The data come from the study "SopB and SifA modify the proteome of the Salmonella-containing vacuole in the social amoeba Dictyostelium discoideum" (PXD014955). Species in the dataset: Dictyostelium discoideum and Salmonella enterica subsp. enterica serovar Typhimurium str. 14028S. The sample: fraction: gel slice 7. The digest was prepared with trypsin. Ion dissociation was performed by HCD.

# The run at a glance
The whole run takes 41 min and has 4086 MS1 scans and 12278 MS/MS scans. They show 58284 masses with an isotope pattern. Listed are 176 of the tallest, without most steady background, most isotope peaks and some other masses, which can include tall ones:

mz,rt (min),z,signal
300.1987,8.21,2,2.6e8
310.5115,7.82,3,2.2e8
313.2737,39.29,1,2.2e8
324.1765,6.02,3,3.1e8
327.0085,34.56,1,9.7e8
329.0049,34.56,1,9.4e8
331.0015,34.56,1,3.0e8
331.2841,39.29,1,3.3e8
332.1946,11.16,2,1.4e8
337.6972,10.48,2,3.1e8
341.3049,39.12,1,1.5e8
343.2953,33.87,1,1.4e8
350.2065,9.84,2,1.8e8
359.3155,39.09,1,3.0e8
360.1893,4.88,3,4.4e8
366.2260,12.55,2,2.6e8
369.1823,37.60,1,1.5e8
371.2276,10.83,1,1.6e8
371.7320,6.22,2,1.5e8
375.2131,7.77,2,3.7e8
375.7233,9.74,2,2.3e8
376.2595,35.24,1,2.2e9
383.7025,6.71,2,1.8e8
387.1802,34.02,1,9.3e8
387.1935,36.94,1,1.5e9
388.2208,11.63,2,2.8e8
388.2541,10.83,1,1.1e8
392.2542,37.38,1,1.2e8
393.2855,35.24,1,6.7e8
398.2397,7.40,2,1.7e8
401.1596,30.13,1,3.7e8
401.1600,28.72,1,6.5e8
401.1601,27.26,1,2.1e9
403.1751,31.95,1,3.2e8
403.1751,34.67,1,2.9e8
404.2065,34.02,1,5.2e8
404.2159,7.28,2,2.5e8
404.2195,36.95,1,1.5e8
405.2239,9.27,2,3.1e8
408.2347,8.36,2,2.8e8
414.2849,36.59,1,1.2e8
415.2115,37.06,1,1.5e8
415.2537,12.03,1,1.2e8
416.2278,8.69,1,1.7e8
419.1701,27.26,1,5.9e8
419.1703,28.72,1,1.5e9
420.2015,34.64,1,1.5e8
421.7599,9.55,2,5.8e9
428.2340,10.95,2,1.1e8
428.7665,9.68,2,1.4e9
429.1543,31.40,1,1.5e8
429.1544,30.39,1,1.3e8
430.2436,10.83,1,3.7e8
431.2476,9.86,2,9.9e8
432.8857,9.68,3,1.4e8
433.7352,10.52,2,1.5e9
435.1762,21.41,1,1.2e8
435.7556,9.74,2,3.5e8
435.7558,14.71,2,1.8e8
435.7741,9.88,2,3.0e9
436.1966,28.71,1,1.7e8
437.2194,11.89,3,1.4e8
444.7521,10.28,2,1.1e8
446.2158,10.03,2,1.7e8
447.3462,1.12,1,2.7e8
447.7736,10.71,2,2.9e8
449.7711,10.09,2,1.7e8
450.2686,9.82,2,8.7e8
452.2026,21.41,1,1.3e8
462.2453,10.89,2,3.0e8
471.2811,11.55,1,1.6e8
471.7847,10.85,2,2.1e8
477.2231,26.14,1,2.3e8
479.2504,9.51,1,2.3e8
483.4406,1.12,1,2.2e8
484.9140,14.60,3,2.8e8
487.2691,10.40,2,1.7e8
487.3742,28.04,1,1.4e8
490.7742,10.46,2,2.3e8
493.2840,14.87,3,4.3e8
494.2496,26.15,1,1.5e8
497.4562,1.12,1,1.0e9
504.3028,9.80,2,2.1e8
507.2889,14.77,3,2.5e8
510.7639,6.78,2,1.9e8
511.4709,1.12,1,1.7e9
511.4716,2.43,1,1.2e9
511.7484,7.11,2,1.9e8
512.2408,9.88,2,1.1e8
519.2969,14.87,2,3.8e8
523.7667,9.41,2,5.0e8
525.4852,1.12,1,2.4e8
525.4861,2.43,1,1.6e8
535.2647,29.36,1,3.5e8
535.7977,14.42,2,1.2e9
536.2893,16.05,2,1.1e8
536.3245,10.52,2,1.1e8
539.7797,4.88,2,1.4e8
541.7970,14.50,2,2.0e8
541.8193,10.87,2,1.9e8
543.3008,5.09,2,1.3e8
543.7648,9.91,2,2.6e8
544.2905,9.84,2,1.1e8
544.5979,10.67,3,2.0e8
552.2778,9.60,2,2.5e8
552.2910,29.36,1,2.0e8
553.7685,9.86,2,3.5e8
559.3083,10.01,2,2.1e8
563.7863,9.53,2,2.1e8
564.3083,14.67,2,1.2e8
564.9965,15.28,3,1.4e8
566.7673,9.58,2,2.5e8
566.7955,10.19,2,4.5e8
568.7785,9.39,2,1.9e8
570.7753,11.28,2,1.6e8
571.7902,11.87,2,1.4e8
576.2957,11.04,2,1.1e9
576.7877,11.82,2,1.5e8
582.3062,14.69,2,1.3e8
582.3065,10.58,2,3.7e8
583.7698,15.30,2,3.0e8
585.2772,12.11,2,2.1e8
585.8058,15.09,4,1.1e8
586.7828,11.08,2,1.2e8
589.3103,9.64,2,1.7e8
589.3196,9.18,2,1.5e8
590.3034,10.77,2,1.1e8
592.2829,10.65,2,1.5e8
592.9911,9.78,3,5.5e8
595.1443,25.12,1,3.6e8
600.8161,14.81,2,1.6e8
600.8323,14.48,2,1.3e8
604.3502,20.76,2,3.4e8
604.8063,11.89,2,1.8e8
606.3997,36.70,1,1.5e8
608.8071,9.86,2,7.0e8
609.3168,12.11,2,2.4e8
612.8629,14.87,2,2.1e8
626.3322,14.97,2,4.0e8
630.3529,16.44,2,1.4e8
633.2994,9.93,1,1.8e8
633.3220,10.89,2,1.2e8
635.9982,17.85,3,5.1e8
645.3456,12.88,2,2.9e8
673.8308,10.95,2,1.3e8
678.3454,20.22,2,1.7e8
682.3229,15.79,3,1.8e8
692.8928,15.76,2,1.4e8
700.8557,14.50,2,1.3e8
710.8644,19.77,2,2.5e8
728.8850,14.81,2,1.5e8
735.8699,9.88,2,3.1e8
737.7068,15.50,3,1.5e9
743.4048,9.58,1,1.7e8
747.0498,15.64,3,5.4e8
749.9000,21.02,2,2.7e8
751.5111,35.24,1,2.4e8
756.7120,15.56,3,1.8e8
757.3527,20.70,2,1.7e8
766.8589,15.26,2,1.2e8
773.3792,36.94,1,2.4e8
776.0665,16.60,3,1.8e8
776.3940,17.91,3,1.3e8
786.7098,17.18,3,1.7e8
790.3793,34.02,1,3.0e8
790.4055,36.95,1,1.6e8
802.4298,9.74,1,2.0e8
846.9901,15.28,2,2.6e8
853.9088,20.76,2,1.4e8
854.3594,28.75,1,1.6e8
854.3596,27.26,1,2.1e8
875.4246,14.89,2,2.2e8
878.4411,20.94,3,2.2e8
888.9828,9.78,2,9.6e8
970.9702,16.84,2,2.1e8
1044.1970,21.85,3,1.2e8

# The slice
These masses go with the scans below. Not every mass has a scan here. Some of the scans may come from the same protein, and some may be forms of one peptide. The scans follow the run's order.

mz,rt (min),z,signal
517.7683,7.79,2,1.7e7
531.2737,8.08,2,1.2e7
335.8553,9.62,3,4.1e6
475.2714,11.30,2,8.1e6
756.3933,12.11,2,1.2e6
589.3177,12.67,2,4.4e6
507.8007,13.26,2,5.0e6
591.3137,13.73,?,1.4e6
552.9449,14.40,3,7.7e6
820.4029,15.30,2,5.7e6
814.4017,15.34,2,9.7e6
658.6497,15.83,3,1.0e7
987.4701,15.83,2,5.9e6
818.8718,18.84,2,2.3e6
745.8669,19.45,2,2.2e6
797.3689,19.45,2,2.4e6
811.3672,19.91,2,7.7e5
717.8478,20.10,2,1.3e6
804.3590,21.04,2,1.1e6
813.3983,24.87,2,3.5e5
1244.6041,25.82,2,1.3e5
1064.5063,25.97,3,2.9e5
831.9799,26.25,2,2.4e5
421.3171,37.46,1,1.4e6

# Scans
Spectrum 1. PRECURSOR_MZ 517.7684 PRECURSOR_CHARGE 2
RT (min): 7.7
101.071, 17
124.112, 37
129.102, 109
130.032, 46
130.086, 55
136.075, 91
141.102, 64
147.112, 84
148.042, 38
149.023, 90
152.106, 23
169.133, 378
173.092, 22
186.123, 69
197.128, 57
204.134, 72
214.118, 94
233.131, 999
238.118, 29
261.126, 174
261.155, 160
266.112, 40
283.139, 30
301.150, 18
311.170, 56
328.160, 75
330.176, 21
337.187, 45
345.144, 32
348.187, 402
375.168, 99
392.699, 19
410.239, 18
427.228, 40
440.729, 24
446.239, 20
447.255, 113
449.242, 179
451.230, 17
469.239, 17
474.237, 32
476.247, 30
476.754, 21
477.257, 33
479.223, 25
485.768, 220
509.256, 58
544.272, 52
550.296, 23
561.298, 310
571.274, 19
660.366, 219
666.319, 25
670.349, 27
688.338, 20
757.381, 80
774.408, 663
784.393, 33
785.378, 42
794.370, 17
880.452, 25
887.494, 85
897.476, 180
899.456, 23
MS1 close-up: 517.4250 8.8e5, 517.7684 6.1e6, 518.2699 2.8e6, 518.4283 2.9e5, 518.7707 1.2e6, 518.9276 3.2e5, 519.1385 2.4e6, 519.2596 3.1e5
Ion assignments:
y1-H2O	129.102
y1-NH3	130.086
y1	147.112
y2-H2O	186.123
b2-CH4SO	197.128
y2	204.134
int. NV	214.118
a2	233.131
b2	261.126
y3	261.155
int. NVS-H2O	283.139
int. NVS	301.150
b3-CH4SO	311.170
int. NVN	328.160
y4-H2O	330.176
y4	348.187
b3	375.168
b4-CH4SO	410.239
int. NVNV	427.228
a4	446.239
y5	447.255
b4	474.237
parent-CH4SO²⁺	485.768
parent-NH3²⁺	509.256
y6-NH3	544.272
y6	561.298
y7	660.366
y8-NH3	757.381
y8	774.408
y9	887.494
Hits:
  M[+15.9949]INVNVSGGK | confident
Source protein: Farnesyl diphosphate synthase (fps, Q9NH03)

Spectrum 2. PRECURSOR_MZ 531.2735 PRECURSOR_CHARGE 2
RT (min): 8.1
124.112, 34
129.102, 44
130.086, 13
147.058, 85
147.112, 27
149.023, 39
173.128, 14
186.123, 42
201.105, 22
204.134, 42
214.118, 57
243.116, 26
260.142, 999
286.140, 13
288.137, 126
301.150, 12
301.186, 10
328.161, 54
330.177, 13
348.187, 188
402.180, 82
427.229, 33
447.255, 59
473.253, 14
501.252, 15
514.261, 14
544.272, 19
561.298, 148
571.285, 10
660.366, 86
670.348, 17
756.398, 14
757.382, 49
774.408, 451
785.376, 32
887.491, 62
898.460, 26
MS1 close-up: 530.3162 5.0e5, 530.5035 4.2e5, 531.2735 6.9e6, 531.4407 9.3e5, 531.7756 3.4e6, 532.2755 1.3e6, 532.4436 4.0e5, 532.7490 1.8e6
Compared with scan 1, this peptide measures about 27.01 Da heavier. The peaks in common include scan 1's y1, y2, y4, y5, y6, y7, y8 and y9. Moved by the same mass: scan 1's b2 to 288.137, b3 to 402.180, b4 to 501.252.
Ion assignments:
y1-H2O	129.102
y1-NH3	130.086
a1	147.058
y1	147.112
y2-H2O	186.123
y2	204.134
int. NV	214.118
a2	260.142
b2	288.137
int. NVS	301.150
int. NVN	328.161
y4-H2O	330.177
y4	348.187
b3	402.180
int. NVNV	427.229
y5	447.255
a4	473.253
b4	501.252
y6-NH3	544.272
y6	561.298
y7	660.366
y8-H2O	756.398
y8-NH3	757.382
y8	774.408
y9	887.491
Hits:
  [+43.0058]-MINVNVSGGK | fairly confident
Source protein: Farnesyl diphosphate synthase (fps, Q9NH03)

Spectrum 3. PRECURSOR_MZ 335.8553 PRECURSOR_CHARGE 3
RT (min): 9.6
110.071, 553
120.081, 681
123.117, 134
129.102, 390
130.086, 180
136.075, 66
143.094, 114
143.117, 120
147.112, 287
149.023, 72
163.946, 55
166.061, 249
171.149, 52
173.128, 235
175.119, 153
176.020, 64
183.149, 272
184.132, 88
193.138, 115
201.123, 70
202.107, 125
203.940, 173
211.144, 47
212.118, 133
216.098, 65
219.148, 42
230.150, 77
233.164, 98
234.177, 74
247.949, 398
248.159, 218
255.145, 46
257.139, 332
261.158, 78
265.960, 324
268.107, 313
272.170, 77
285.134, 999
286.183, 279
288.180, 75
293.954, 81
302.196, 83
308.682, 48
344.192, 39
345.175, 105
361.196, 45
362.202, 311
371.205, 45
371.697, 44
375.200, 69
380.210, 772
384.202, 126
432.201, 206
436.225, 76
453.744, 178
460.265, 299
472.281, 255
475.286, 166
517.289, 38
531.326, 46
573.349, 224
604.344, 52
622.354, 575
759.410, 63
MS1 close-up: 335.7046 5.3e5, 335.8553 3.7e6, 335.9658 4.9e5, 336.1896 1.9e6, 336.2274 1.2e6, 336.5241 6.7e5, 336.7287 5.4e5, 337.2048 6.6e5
Ion assignments:
imm(H)	110.071
imm(F)	120.081
y1-H2O	129.102
y1-NH3	130.086
y1	147.112
int. NT	216.098
a2	219.148
y2-H2O	230.150
int. FI-CO	233.164
y2	248.159
int. FH-CO	257.139
int. FI	261.158
int. FH	285.134
y3-H2O	344.192
y3-NH3	345.175
y3	362.202
y6-H2O²⁺	371.205
y6-NH3²⁺	371.697
int. FIN	375.200
y6²⁺	380.210
b3	384.202
int. FHF	432.201
y7²⁺	453.744
y4	475.286
y5-H2O	604.344
y5	622.354
y6	759.410
Hits:
  VFHFINTK | confident
Source protein: Large ribosomal subunit protein eL24 (rpl24, Q54VN6)

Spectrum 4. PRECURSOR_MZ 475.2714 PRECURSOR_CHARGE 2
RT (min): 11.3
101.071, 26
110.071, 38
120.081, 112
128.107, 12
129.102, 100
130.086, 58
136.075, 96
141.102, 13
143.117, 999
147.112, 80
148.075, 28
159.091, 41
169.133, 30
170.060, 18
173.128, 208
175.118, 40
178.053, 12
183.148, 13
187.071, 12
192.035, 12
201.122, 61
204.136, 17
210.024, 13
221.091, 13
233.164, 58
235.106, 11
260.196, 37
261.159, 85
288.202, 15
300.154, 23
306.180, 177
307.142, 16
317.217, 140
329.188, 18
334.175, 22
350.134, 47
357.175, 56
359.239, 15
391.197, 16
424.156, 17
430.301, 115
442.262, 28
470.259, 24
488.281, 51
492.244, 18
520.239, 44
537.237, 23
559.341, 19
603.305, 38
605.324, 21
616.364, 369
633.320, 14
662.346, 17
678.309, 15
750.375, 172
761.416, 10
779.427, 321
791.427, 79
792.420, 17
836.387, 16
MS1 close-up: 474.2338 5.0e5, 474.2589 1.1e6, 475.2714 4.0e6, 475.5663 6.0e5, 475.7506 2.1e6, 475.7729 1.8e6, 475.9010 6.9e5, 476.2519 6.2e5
Ion assignments:
y1-H2O	129.102
y1-NH3	130.086
imm(Y)	136.075
a1	143.117
y1	147.112
int. GE	187.071
int. YG	221.091
y2	260.196
int. GEI	300.154
a2	306.180
y3	317.217
b2	334.175
int. YGE	350.134
int. GEIG	357.175
b3	391.197
y4	430.301
a4	492.244
b4	520.239
y5	559.341
a5	605.324
y6	616.364
b5	633.320
y7-H2O	761.416
y7	779.427
Hits:
  [+57.0215]-IYGEIGLK | fairly confident
Source protein: Farnesyl diphosphate synthase (fps, Q9NH03)

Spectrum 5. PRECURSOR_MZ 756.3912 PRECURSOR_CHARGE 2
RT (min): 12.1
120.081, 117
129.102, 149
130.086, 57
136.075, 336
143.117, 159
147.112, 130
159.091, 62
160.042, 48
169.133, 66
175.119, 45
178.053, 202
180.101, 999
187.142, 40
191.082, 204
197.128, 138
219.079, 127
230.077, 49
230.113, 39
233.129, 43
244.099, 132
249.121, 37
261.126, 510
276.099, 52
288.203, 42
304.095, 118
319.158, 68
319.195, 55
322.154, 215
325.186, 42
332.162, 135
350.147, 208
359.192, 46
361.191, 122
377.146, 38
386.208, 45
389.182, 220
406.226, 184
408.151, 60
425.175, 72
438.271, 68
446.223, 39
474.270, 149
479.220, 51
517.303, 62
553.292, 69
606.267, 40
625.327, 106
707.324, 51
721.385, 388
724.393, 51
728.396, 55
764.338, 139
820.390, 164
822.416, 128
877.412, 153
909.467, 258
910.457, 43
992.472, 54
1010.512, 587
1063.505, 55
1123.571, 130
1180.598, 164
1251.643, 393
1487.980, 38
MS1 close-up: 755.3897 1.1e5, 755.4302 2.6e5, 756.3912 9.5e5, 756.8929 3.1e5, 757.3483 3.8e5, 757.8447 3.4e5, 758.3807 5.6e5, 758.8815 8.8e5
Ion assignments:
imm(F)	120.081
y1-H2O	129.102
y1-NH3	130.086
y1	147.112
b2-CH4SO	197.128
a2	233.129
b2	261.126
int. M[+15.9949]AG	276.099
y3	319.195
b4-CH4SO	325.186
b3	332.162
int. GITS	359.192
y7²⁺	361.191
b4	389.182
y4	406.226
b5-CH4SO	438.271
y9-H2O²⁺	446.223
y5	553.292
y7	721.385
parent-CH4SO²⁺	724.393
y8	822.416
y9	909.467
y10	1010.512
y11	1123.571
y12	1180.598
y13	1251.643
Hits:
  LM[+15.9949]AGITSTPAFSTAK | confident
Source protein: Farnesyl diphosphate synthase (fps, Q9NH03)

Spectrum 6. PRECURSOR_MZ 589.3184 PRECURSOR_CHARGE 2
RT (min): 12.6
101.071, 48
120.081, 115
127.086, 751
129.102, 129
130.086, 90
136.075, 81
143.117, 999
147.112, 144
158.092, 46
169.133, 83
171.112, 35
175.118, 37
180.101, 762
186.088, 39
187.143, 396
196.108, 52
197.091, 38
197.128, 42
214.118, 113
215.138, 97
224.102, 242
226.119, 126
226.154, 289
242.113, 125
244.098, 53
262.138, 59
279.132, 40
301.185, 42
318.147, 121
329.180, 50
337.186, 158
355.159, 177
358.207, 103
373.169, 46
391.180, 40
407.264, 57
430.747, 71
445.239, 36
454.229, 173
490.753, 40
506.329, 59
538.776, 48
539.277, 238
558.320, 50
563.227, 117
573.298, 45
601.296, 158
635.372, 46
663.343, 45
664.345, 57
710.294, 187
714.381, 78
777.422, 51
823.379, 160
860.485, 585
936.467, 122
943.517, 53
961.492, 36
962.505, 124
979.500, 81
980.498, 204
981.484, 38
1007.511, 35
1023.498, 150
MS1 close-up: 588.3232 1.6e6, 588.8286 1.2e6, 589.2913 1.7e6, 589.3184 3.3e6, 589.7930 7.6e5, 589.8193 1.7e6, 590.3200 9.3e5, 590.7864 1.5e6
Ion assignments:
imm(Q)	101.071
imm(F)	120.081
y1-H2O	129.102
y1-NH3	130.086
a1	143.117
y1	147.112
b1	171.112
b2	318.147
int. PQE	355.159
y3	407.264
y7²⁺	430.747
int. PQEV	454.229
y4	506.329
int. PQEVF	601.296
y5	635.372
int. PQEVFI	714.381
y7	860.485
y8-CH4SO	943.517
y8	1007.511
Hits:
  [+57.0215]-IM[+15.9949]PQEVFIK | fairly confident
Source protein: Farnesyl diphosphate synthase (fps, Q9NH03)

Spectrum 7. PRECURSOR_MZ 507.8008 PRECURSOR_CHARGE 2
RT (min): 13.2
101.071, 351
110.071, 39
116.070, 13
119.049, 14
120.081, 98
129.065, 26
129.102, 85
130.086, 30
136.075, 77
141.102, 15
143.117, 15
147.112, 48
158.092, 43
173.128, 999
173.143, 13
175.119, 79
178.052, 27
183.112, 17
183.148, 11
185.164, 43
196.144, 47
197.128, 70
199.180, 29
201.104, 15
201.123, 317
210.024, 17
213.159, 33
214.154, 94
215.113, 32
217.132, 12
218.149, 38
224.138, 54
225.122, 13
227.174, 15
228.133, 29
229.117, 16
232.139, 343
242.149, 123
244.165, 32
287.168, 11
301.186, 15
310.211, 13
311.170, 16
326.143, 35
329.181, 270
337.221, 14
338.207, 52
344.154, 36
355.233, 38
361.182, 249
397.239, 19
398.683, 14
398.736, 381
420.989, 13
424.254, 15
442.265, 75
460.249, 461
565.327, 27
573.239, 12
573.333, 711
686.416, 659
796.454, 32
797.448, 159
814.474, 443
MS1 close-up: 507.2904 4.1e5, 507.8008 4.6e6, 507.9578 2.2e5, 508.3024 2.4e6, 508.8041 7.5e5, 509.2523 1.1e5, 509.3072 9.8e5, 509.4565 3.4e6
Ion assignments:
imm(Q)	101.071
y1-NH3	158.092
a2	173.128
y1	175.119
b2-H2O	183.112
int. LV-CO	185.164
int. LL-CO	199.180
b2	201.123
int. LV	213.159
int. LQ-CO	214.154
y2-NH3	215.113
int. LL	227.174
int. VE	229.117
y2	232.139
int. LQ	242.149
y5²⁺	287.168
a3	301.186
b3-H2O	311.170
b3	329.181
y3-NH3	344.154
int. LQL	355.233
y3	361.182
y7-H2O²⁺	398.736
b4-H2O	424.254
b4	442.265
y4	460.249
y5	573.333
y6	686.416
y7-NH3	797.448
y7	814.474
Hits:
  SLQLLVEGR | confident
Source protein: Farnesyl diphosphate synthase (fps, Q9NH03)

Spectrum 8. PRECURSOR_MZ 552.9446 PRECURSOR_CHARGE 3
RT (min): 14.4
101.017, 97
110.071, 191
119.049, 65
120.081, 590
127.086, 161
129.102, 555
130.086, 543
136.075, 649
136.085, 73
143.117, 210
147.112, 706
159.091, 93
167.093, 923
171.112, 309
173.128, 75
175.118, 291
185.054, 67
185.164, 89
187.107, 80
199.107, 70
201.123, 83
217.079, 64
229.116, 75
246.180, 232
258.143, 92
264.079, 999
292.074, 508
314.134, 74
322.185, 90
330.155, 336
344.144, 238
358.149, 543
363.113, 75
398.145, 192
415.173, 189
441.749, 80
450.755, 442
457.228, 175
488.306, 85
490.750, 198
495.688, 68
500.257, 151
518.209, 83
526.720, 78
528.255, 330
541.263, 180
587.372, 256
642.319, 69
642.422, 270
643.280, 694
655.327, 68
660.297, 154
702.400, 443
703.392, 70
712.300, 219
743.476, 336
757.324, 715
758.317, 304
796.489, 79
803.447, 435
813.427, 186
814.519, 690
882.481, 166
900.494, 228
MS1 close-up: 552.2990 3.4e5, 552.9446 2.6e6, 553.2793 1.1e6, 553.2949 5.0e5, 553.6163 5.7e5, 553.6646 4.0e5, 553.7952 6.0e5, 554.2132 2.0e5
Ion assignments:
imm(H)	110.071
y1-H2O	129.102
y1-NH3	130.086
imm(Y)	136.075
int. GL-CO	143.117
y1	147.112
a1	167.093
int. GL	171.112
int. PT	199.107
int. LD-CO	201.123
int. TD	217.079
int. LD	229.116
y2	246.180
int. PTD	314.134
a2	330.155
int. DVE	344.144
b2	358.149
b3	415.173
y8-H2O²⁺	441.749
y8²⁺	450.755
int. DVEL	457.228
y4	488.306
a4	500.257
b9-H2O²⁺	526.720
b4	528.255
y5	587.372
b5	643.280
int. PTDVEL	655.327
y6	702.400
b6	757.324
y7	803.447
y8-H2O	882.481
y8	900.494
Hits:
  [+57.0215]-HYGLDNPTDVELVK | tentative
  H[+57.0215]YGLDNPTDVELVK | doubtful
Localization is not certain.
Source protein: Farnesyl diphosphate synthase (fps, Q9NH03), if the peptide is right

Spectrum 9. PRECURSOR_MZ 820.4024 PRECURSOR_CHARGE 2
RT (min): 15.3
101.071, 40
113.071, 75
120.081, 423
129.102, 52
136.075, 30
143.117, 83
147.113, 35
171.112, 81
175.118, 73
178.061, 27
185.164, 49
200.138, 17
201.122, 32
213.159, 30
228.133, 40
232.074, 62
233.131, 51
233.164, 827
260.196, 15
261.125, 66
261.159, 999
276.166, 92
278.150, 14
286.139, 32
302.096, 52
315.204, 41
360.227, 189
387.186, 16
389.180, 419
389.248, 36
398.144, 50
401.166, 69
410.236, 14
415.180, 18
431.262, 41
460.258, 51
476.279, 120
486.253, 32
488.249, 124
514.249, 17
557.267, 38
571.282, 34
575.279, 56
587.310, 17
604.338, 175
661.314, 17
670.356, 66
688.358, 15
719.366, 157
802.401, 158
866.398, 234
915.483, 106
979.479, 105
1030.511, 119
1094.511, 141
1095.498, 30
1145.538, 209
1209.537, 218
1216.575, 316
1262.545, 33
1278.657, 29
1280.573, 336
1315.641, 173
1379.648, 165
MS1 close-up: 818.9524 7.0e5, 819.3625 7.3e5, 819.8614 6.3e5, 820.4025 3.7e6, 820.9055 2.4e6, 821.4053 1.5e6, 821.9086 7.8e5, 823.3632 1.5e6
Ion assignments:
imm(Q)	101.071
imm(F)	120.081
int. VA-CO	143.117
int. VA	171.112
y1	175.118
int. LV-CO	185.164
int. SI	201.122
int. LV	213.159
int. IM[+15.9949]-CO	233.131
a2	233.164
int. IM[+15.9949]	261.125
b2	261.159
y2	276.166
int. VAD	286.139
int. ADD	302.096
b3	360.227
y3	389.248
int. VADD	401.166
int. ADDI	415.180
b4	431.262
y4	476.279
y5-NH3	587.310
y5	604.338
b6	661.314
y6	719.366
y7-CH4SO	802.401
y7	866.398
y8-CH4SO	915.483
y8	979.479
y9-CH4SO	1030.511
y9	1094.511
y10-CH4SO	1145.538
y10	1209.537
y11-CH4SO	1216.575
y11	1280.573
y12-CH4SO	1315.641
y12	1379.648
Hits:
  FLVADDIM[+15.9949]DQSITR | confident
Source protein: Farnesyl diphosphate synthase (fps, Q9NH03)

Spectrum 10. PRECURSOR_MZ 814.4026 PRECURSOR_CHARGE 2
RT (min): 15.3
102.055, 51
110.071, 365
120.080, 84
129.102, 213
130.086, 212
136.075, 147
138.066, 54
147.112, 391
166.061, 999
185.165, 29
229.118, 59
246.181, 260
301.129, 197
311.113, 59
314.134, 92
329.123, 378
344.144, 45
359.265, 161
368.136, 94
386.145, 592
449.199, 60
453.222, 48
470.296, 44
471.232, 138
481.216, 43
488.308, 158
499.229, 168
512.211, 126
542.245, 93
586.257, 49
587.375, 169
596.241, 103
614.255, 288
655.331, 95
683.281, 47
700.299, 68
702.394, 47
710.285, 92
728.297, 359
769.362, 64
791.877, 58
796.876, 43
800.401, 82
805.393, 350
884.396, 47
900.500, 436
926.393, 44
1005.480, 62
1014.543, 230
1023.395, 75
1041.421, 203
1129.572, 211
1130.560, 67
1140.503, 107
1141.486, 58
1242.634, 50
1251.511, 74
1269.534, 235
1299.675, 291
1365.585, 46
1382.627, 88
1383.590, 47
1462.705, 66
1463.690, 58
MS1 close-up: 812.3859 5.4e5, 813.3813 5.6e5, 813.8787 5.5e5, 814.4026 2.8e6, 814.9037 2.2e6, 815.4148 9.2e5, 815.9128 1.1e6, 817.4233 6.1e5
Ion assignments:
imm(E)	102.055
imm(H)	110.071
y1-H2O	129.102
y1-NH3	130.086
imm(Y)	136.075
a1	138.066
y1	147.112
b1	166.061
int. LD	229.118
y2	246.181
a2	301.129
b2-H2O	311.113
int. PTD	314.134
b2	329.123
int. DVE	344.144
y3	359.265
b3-H2O	368.136
b3	386.145
int. YGLD	449.199
y4-H2O	470.296
a4	471.232
b4-H2O	481.216
y4	488.308
b4	499.229
b9-H2O²⁺	512.211
int. PTDVE	542.245
a5	586.257
y5	587.375
b5-H2O	596.241
b5	614.255
int. PTDVEL	655.331
a6	700.299
b6-H2O	710.285
b6	728.297
parent-H2O²⁺	805.393
y8	900.500
b8	926.393
y9	1014.543
b9	1041.421
y10	1129.572
b11	1269.534
y12	1299.675
b12-NH3	1365.585
b12	1382.627
Hits:
  [+27.9949]-HYGLDNPTDVELVK | fairly confident
Source protein: Farnesyl diphosphate synthase (fps, Q9NH03)

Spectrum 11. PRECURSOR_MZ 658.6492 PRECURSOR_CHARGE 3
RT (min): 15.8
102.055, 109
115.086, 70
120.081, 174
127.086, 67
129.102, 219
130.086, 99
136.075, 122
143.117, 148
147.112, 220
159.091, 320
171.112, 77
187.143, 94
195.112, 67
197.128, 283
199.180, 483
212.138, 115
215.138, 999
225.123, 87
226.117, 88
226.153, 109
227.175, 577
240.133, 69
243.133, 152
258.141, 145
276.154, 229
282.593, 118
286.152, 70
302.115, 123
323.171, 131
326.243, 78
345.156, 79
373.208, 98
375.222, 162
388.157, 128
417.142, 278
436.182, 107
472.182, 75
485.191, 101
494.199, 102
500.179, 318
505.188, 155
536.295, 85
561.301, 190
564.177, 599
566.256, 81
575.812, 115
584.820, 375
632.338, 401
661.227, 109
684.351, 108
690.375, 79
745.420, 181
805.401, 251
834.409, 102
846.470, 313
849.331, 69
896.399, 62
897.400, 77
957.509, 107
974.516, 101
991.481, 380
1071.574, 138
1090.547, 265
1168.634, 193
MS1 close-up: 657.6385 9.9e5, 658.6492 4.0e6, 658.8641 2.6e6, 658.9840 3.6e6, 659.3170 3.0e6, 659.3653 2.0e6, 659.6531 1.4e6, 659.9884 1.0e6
Ion assignments:
a1	102.055
y1-H2O	129.102
y1-NH3	130.086
y1	147.112
imm(W)	159.091
int. PP	195.112
a2	215.138
b2-H2O	225.123
int. PQ	226.117
b2	243.133
y2-H2O	258.141
y2	276.154
int. WV	286.152
int. PGM[+15.9949]	302.115
int. PPQ	323.171
y3	375.222
int. PGM[+15.9949]D	417.142
y9²⁺	536.295
y4	561.301
int. PGM[+15.9949]DM[+15.9949]	564.177
y10-H2O²⁺	575.812
y10²⁺	584.820
y5	632.338
int. PGM[+15.9949]DM[+15.9949]P	661.227
y6	745.420
y7	846.470
y8-NH3	957.509
y9	1071.574
y10	1168.634
Hits:
  ELPGM[+15.9949]DM[+15.9949]PPQTIAWVEK | confident
Source protein: Farnesyl diphosphate synthase (fps, Q9NH03)

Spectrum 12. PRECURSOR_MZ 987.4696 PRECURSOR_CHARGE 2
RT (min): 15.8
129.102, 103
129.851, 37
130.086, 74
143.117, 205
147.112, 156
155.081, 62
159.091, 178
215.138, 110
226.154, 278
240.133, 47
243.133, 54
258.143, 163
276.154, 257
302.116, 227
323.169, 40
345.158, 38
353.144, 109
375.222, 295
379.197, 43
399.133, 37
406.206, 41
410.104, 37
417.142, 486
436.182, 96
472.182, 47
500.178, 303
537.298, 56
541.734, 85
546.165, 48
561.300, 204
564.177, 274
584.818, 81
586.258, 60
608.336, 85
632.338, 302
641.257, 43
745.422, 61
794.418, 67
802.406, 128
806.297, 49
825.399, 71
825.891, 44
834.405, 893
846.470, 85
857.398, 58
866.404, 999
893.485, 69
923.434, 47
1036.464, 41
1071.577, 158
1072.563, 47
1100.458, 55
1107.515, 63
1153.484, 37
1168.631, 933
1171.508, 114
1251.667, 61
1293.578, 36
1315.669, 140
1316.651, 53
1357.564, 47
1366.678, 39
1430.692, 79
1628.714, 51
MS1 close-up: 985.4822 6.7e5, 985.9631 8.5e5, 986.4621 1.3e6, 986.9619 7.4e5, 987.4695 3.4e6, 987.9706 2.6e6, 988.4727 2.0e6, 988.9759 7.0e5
Same neutral mass as scan 11, in a different charge state and at about the same time. Recurring here: that scan's y3, y4, y5, y6, y7, y9, y10 and y10²⁺.
Ion assignments:
y1-H2O	129.102
y1-NH3	130.086
y1	147.112
int. PG	155.081
imm(W)	159.091
a2	215.138
b2	243.133
y2-H2O	258.143
y2	276.154
int. PGM[+15.9949]	302.116
int. PPQ	323.169
y3	375.222
b4-H2O	379.197
int. M[+15.9949]DM[+15.9949]	410.104
int. PGM[+15.9949]D	417.142
int. PPQTI	537.298
y4	561.300
int. PGM[+15.9949]DM[+15.9949]	564.177
y10²⁺	584.818
int. PPQTIA	608.336
y5	632.338
b6-H2O	641.257
y6	745.422
b7	806.297
y15-CH4SO²⁺	834.405
y7	846.470
y15-H2O²⁺	857.398
y15²⁺	866.404
y9	1071.577
y10	1168.631
y11-CH4SO	1251.667
y11	1315.669
y12	1430.692
Hits:
  ELPGM[+15.9949]DM[+15.9949]PPQTIAWVEK | confident
Source protein: Farnesyl diphosphate synthase (fps, Q9NH03)

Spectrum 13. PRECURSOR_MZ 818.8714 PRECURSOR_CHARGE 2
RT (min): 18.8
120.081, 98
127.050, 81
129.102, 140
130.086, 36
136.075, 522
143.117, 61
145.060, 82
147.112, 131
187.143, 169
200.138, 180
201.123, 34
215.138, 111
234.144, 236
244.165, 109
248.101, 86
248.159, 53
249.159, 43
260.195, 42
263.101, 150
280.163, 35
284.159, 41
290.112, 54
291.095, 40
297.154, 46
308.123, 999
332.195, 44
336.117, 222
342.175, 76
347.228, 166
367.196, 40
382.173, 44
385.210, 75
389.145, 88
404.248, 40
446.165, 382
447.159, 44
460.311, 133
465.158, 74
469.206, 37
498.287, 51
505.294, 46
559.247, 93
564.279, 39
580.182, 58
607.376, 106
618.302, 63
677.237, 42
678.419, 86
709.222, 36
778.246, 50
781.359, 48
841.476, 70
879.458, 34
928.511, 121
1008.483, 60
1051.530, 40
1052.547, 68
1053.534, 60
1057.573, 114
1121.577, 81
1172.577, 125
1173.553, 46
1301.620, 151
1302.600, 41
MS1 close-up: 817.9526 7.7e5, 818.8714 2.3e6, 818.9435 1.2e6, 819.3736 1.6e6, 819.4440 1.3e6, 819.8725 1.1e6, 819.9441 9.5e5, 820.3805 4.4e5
Ion assignments:
imm(F)	120.081
y1-H2O	129.102
y1-NH3	130.086
imm(Y)	136.075
a1	145.060
y1	147.112
int. IS	201.123
y2	234.144
a2	308.123
int. AFL	332.195
b2	336.117
y3	347.228
int. YAF	382.173
y4	460.311
b3	465.158
int. SYAF	469.206
b4	580.182
y5	607.376
y6	678.419
b5	709.222
b6-H2O	778.246
y7	841.476
y8	928.511
y10	1172.577
y11	1301.620
Hits:
  [+57.0215]-DYEDESYAFLISK | tentative
  D[+57.0215]YEDESYAFLISK | doubtful
Localization is not certain.
Source protein: Farnesyl diphosphate synthase (fps, Q9NH03), if the peptide is right

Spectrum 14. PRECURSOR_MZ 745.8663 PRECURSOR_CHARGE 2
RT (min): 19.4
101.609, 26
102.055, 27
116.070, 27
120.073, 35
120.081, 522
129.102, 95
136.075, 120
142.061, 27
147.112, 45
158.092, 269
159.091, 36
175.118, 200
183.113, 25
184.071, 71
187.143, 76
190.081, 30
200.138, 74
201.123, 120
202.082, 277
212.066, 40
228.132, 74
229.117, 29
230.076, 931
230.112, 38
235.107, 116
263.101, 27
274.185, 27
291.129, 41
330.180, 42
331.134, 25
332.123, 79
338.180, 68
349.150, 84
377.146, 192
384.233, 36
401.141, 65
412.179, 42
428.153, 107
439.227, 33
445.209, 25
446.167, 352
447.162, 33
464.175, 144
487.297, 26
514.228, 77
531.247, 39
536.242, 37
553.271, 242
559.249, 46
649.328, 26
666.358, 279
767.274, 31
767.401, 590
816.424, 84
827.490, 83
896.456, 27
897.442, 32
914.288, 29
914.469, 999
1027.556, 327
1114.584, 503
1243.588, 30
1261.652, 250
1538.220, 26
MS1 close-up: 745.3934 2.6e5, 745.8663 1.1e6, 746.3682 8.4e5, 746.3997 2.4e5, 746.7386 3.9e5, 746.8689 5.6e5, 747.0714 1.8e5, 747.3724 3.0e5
Ion assignments:
imm(F)	120.081
imm(Y)	136.075
y1-NH3	158.092
y1	175.118
int. SL-H2O	183.113
int. LN-CO	200.138
int. SL	201.123
a2	202.082
b2-H2O	212.066
int. LN	228.132
b2	230.076
int. FS	235.107
int. DF	263.101
y2	338.180
a3	349.150
b3	377.146
y3	439.227
b4-H2O	446.167
b4	464.175
y4-NH3	536.242
y4	553.271
b5-H2O	559.249
y5-NH3	649.328
y5	666.358
y6	767.401
y7-H2O	896.456
y7-NH3	897.442
y7	914.469
y8	1027.556
y9	1114.584
y10	1261.652
Hits:
  [+57.0215]-GDFSLFTLNTYR | leaning
  GD[+57.0215]FSLFTLNTYR | doubtful
Localization is not certain.
Source protein: Farnesyl diphosphate synthase (fps, Q9NH03), if the peptide is right

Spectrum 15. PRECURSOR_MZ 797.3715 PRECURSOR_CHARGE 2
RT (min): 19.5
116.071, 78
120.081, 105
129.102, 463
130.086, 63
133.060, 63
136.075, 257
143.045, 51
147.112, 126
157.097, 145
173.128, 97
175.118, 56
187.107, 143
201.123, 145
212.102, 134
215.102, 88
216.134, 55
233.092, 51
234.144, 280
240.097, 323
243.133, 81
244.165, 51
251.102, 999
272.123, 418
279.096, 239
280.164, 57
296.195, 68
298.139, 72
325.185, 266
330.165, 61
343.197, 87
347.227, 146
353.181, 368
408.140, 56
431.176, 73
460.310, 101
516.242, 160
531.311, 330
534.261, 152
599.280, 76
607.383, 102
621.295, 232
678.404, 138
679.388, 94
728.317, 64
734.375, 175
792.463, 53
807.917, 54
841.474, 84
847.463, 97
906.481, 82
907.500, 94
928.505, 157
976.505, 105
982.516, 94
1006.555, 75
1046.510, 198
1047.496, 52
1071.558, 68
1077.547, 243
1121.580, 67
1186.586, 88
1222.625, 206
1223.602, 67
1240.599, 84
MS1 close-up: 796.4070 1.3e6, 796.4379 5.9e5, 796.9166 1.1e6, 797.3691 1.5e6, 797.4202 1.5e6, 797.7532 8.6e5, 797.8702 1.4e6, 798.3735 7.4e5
Ion assignments:
imm(F)	120.081
y1-H2O	129.102
y1-NH3	130.086
imm(Y)	136.075
y1	147.112
y2-H2O	216.134
y2	234.144
a2	251.102
b2	279.096
y3	347.227
b3	408.140
y4	460.310
y5	607.383
y6	678.404
y7	841.474
y8	928.505
y9	1071.558
y10	1186.586
Hits:
  DYEDE[+14.0157]SYAFLISK | fairly confident
Source protein: Farnesyl diphosphate synthase (fps, Q9NH03)

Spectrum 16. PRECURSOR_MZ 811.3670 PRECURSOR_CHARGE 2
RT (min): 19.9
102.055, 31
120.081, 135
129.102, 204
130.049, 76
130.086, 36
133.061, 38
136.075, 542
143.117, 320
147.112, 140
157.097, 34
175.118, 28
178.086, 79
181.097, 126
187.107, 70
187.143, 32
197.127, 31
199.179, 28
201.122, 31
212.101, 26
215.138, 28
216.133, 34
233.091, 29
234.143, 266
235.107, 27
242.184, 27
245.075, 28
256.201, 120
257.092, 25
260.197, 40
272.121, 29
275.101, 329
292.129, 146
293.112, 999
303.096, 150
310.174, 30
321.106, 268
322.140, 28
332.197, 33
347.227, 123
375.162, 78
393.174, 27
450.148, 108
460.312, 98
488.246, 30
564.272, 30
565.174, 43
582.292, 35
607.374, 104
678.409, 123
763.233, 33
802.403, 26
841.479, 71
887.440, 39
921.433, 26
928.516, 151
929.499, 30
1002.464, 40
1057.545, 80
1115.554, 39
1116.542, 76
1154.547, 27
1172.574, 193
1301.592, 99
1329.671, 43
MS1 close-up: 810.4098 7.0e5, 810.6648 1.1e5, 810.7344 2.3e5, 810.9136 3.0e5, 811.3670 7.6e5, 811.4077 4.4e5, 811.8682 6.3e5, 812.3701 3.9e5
Against scan 15, this peptide measures about 27.99 Da heavier. The peaks in common include scan 15's y1, y2, y3, y4, y5, y6, y7 and y8.
Ion assignments:
imm(E)	102.055
imm(F)	120.081
y1-H2O	129.102
a1	130.049
y1-NH3	130.086
imm(Y)	136.075
y1	147.112
int. IS	201.122
y2-H2O	216.133
y2	234.143
int. YA	235.107
int. ED	245.075
a2	293.112
b2-H2O	303.096
b2	321.106
int. SYA	322.140
int. AFL	332.197
y3	347.227
b3	450.148
y4	460.312
b4	565.174
y5	607.374
y6	678.409
b6-H2O	763.233
y7	841.479
y8	928.516
y9	1057.545
y10-H2O	1154.547
y10	1172.574
Hits:
  [+42.0106]-DYEDESYAFLISK | fairly confident
Source protein: Farnesyl diphosphate synthase (fps, Q9NH03)

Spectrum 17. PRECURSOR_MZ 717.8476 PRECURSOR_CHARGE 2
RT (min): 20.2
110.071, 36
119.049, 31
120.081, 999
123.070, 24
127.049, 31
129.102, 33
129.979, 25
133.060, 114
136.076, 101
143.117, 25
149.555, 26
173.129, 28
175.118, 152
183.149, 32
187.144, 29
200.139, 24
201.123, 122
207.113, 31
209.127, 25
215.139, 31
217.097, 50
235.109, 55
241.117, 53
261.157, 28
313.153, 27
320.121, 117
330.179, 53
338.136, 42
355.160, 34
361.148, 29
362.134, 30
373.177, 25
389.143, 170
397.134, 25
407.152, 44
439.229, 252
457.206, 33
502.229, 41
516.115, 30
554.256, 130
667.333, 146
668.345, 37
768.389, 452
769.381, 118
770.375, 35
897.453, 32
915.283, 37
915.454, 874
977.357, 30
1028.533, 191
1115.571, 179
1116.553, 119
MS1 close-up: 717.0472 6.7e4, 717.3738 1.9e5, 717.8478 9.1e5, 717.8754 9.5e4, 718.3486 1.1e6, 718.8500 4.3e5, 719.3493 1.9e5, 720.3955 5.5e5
Ion assignments:
imm(F)	120.081
imm(Y)	136.076
int. SL-CO	173.129
y1	175.118
int. TL-CO	187.144
int. SL	201.123
int. FS-CO	207.113
int. TL	215.139
int. FS-H2O	217.097
int. FS	235.109
int. LF	261.157
b3	320.121
b4-H2O	389.143
b4	407.152
y3	439.229
b5-H2O	502.229
y4	554.256
y5	667.333
y6	768.389
y7-H2O	897.453
y7	915.454
y8	1028.533
y9	1115.571
Hits:
  GDFSLFTLN[+0.9840]TYR | confident
Source protein: Farnesyl diphosphate synthase (fps, Q9NH03)

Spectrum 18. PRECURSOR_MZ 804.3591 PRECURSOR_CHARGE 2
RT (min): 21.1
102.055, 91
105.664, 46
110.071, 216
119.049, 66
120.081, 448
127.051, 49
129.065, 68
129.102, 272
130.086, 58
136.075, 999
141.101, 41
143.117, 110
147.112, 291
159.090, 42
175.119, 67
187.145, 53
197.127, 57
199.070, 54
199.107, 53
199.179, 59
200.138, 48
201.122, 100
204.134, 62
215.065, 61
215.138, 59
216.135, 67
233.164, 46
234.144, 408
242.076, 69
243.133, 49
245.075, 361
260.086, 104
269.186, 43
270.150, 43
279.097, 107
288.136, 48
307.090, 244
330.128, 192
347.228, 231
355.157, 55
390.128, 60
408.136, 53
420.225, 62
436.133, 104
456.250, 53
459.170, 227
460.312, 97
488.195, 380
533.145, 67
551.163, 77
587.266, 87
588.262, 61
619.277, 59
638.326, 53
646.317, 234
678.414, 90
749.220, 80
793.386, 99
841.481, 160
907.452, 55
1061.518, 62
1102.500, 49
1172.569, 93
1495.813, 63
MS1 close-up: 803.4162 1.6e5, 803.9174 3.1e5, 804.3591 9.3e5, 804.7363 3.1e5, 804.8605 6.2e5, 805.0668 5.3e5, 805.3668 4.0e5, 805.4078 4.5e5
Against scan 15, this peptide measures about 13.98 Da heavier. Shared peaks include that scan's y1, y2, y3, y4, y6 and y7.
Ion assignments:
imm(E)	102.055
imm(F)	120.081
y1-H2O	129.102
y1-NH3	130.086
imm(Y)	136.075
y1	147.112
int. IS	201.122
y2-H2O	216.135
y2	234.144
int. ED	245.075
a2	279.097
b2	307.090
y3	347.228
a3	408.136
b3	436.133
y8-NH3²⁺	456.250
y4	460.312
b4-H2O	533.145
b4	551.163
y6	678.414
b6-H2O	749.220
y7	841.481
y10	1172.569
Hits:
  [+27.9949]-DYEDESYAFLISK | fairly confident
Source protein: Farnesyl diphosphate synthase (fps, Q9NH03)

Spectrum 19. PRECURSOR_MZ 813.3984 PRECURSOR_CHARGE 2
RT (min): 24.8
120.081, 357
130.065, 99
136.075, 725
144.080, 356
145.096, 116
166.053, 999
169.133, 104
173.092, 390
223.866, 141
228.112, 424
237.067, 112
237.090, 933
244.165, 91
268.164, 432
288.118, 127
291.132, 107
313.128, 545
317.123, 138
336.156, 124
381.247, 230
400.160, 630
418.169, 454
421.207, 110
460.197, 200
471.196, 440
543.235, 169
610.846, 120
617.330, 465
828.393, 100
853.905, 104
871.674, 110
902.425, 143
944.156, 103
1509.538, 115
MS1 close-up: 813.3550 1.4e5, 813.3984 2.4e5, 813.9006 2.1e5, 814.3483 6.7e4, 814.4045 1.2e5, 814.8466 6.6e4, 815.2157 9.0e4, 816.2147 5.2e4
Ion assignments:
imm(F)	120.081
imm(Y)	136.075
a2	145.096
y1	166.053
b2	173.092
y2	237.090
int. PVA	268.164
b3	336.156
int. LPVA	381.247
y4	421.207
y6	617.330
Hits:
  TAYYSFYLPVALAM[+15.9949] | leaning
Source protein: Farnesyl diphosphate synthase (fps, Q9NH03), if the peptide is right

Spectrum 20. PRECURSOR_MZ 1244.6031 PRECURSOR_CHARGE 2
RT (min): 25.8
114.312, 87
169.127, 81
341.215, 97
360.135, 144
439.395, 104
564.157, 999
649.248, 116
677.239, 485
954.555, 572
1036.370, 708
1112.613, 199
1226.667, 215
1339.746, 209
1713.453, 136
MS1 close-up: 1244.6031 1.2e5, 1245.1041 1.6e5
Ion assignments:
int. ILN	341.215
b4	564.157
a5	649.248
b5	677.239
y8	954.555
b8	1036.370
y10	1112.613
y11	1226.667
y12	1339.746
Hits:
  C[+39.9949]SWM[+15.9949]IC[+57.0215]QAILNGTPEQINLLK | doubtful
Source protein: Farnesyl diphosphate synthase (fps, Q9NH03), if the peptide is right

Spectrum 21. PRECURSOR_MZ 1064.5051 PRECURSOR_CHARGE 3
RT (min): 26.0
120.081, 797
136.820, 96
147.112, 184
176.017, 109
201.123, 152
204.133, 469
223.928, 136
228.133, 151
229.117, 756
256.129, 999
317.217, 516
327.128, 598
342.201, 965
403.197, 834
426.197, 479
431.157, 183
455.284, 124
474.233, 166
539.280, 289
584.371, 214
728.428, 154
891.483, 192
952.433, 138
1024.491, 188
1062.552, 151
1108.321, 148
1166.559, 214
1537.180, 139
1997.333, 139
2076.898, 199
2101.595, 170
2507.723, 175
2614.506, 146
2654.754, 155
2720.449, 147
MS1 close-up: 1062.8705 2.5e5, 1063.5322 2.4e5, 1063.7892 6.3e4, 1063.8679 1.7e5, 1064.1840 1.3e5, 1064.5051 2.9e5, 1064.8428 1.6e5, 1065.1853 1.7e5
Ion assignments:
imm(F)	120.081
y1	147.112
a2	201.123
y2	204.133
int. QV	228.133
b2	229.117
int. SPA	256.129
y3	317.217
b3	342.201
int. PM[+15.9949]GE	431.157
b4	455.284
y6	584.371
y8	728.428
y9	891.483
Hits:
  DILLPM[+15.9949]GEFFQVQDDFLDC[+57.0215]YGSPAVIGK isolated at M+1 | tentative
  DILLPM[+15.9949]GEFFQVQ[+0.9840]DDFLDC[+57.0215]YGSPAVIGK | doubtful
  DILLPM[+15.9949]GEFFQ[+0.9840]VQDDFLDC[+57.0215]YGSPAVIGK | doubtful
A deamidated peptide is hard to tell from a heavier isotope of the unmodified one.
Source protein: Farnesyl diphosphate synthase (fps, Q9NH03)

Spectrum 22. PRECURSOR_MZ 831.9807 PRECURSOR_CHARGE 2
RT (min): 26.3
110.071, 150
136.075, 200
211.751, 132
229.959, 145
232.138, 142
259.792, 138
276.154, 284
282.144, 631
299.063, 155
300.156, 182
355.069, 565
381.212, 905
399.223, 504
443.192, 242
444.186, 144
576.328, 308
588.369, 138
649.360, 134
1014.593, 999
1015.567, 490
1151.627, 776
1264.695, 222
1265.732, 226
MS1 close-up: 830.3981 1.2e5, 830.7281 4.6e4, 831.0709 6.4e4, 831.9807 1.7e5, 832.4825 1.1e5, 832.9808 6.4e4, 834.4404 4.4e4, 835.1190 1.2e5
Ion assignments:
imm(H)	110.071
y2	232.138
b3-H2O	282.144
b3	300.156
b4-H2O	381.212
b4	399.223
y10²⁺	576.328
b6	649.360
y9	1014.593
Hits:
  [+27.9949]-GLTVLHSLQLLVEGR | doubtful
Source protein: Farnesyl diphosphate synthase (fps, Q9NH03), if the peptide is right

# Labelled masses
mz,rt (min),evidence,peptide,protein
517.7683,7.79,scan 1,M[+15.9949]INVNVSGGK,fps
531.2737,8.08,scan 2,[+43.0058]-MINVNVSGGK,fps
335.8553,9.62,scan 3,VFHFINTK,rpl24
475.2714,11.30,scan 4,[+57.0215]-IYGEIGLK,fps
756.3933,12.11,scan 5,LM[+15.9949]AGITSTPAFSTAK,fps
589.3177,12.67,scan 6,[+57.0215]-IM[+15.9949]PQEVFIK,fps
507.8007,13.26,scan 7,SLQLLVEGR,fps
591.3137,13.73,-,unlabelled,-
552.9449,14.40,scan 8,[+57.0215]-HYGLDNPTDVELVK (only a guess),"fps, if the peptide is right"
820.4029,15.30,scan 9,FLVADDIM[+15.9949]DQSITR,fps
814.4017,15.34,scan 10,[+27.9949]-HYGLDNPTDVELVK,fps
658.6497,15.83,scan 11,ELPGM[+15.9949]DM[+15.9949]PPQTIAWVEK,fps
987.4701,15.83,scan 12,ELPGM[+15.9949]DM[+15.9949]PPQTIAWVEK,fps
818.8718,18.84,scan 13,[+57.0215]-DYEDESYAFLISK (only a guess),"fps, if the peptide is right"
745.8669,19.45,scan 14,[+57.0215]-GDFSLFTLNTYR (uncertain),"fps, if the peptide is right"
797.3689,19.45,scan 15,DYEDE[+14.0157]SYAFLISK,fps
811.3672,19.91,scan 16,[+42.0106]-DYEDESYAFLISK,fps
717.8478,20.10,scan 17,GDFSLFTLN[+0.9840]TYR,fps
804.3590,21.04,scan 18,[+27.9949]-DYEDESYAFLISK,fps
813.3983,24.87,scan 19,TAYYSFYLPVALAM[+15.9949] (uncertain),"fps, if the peptide is right"
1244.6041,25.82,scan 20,C[+39.9949]SWM[+15.9949]IC[+57.0215]QAILNGTPEQINLLK (only a guess),"fps, if the peptide is right"
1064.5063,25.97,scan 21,DILLPM[+15.9949]GEFFQVQDDFLDC[+57.0215]YGSPAVIGK isolated at M+1 (uncertain),fps
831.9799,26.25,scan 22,[+27.9949]-GLTVLHSLQLLVEGR (only a guess),"fps, if the peptide is right"
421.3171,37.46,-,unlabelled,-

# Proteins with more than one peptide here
- Scans 1, 2, 4, 5, 6, 7, 9, 10, 11, 12, 15, 16, 17, 18 and 21: 11 peptides of Farnesyl diphosphate synthase (fps, Q9NH03). These scans cover residues 55-81, 91-99, 123-136, 213-224, 245-287, 319-332, 334-341, 346-358 and 364-372 of its 382 residues. Scans 8, 13, 14, 19, 20 and 22 may belong here too.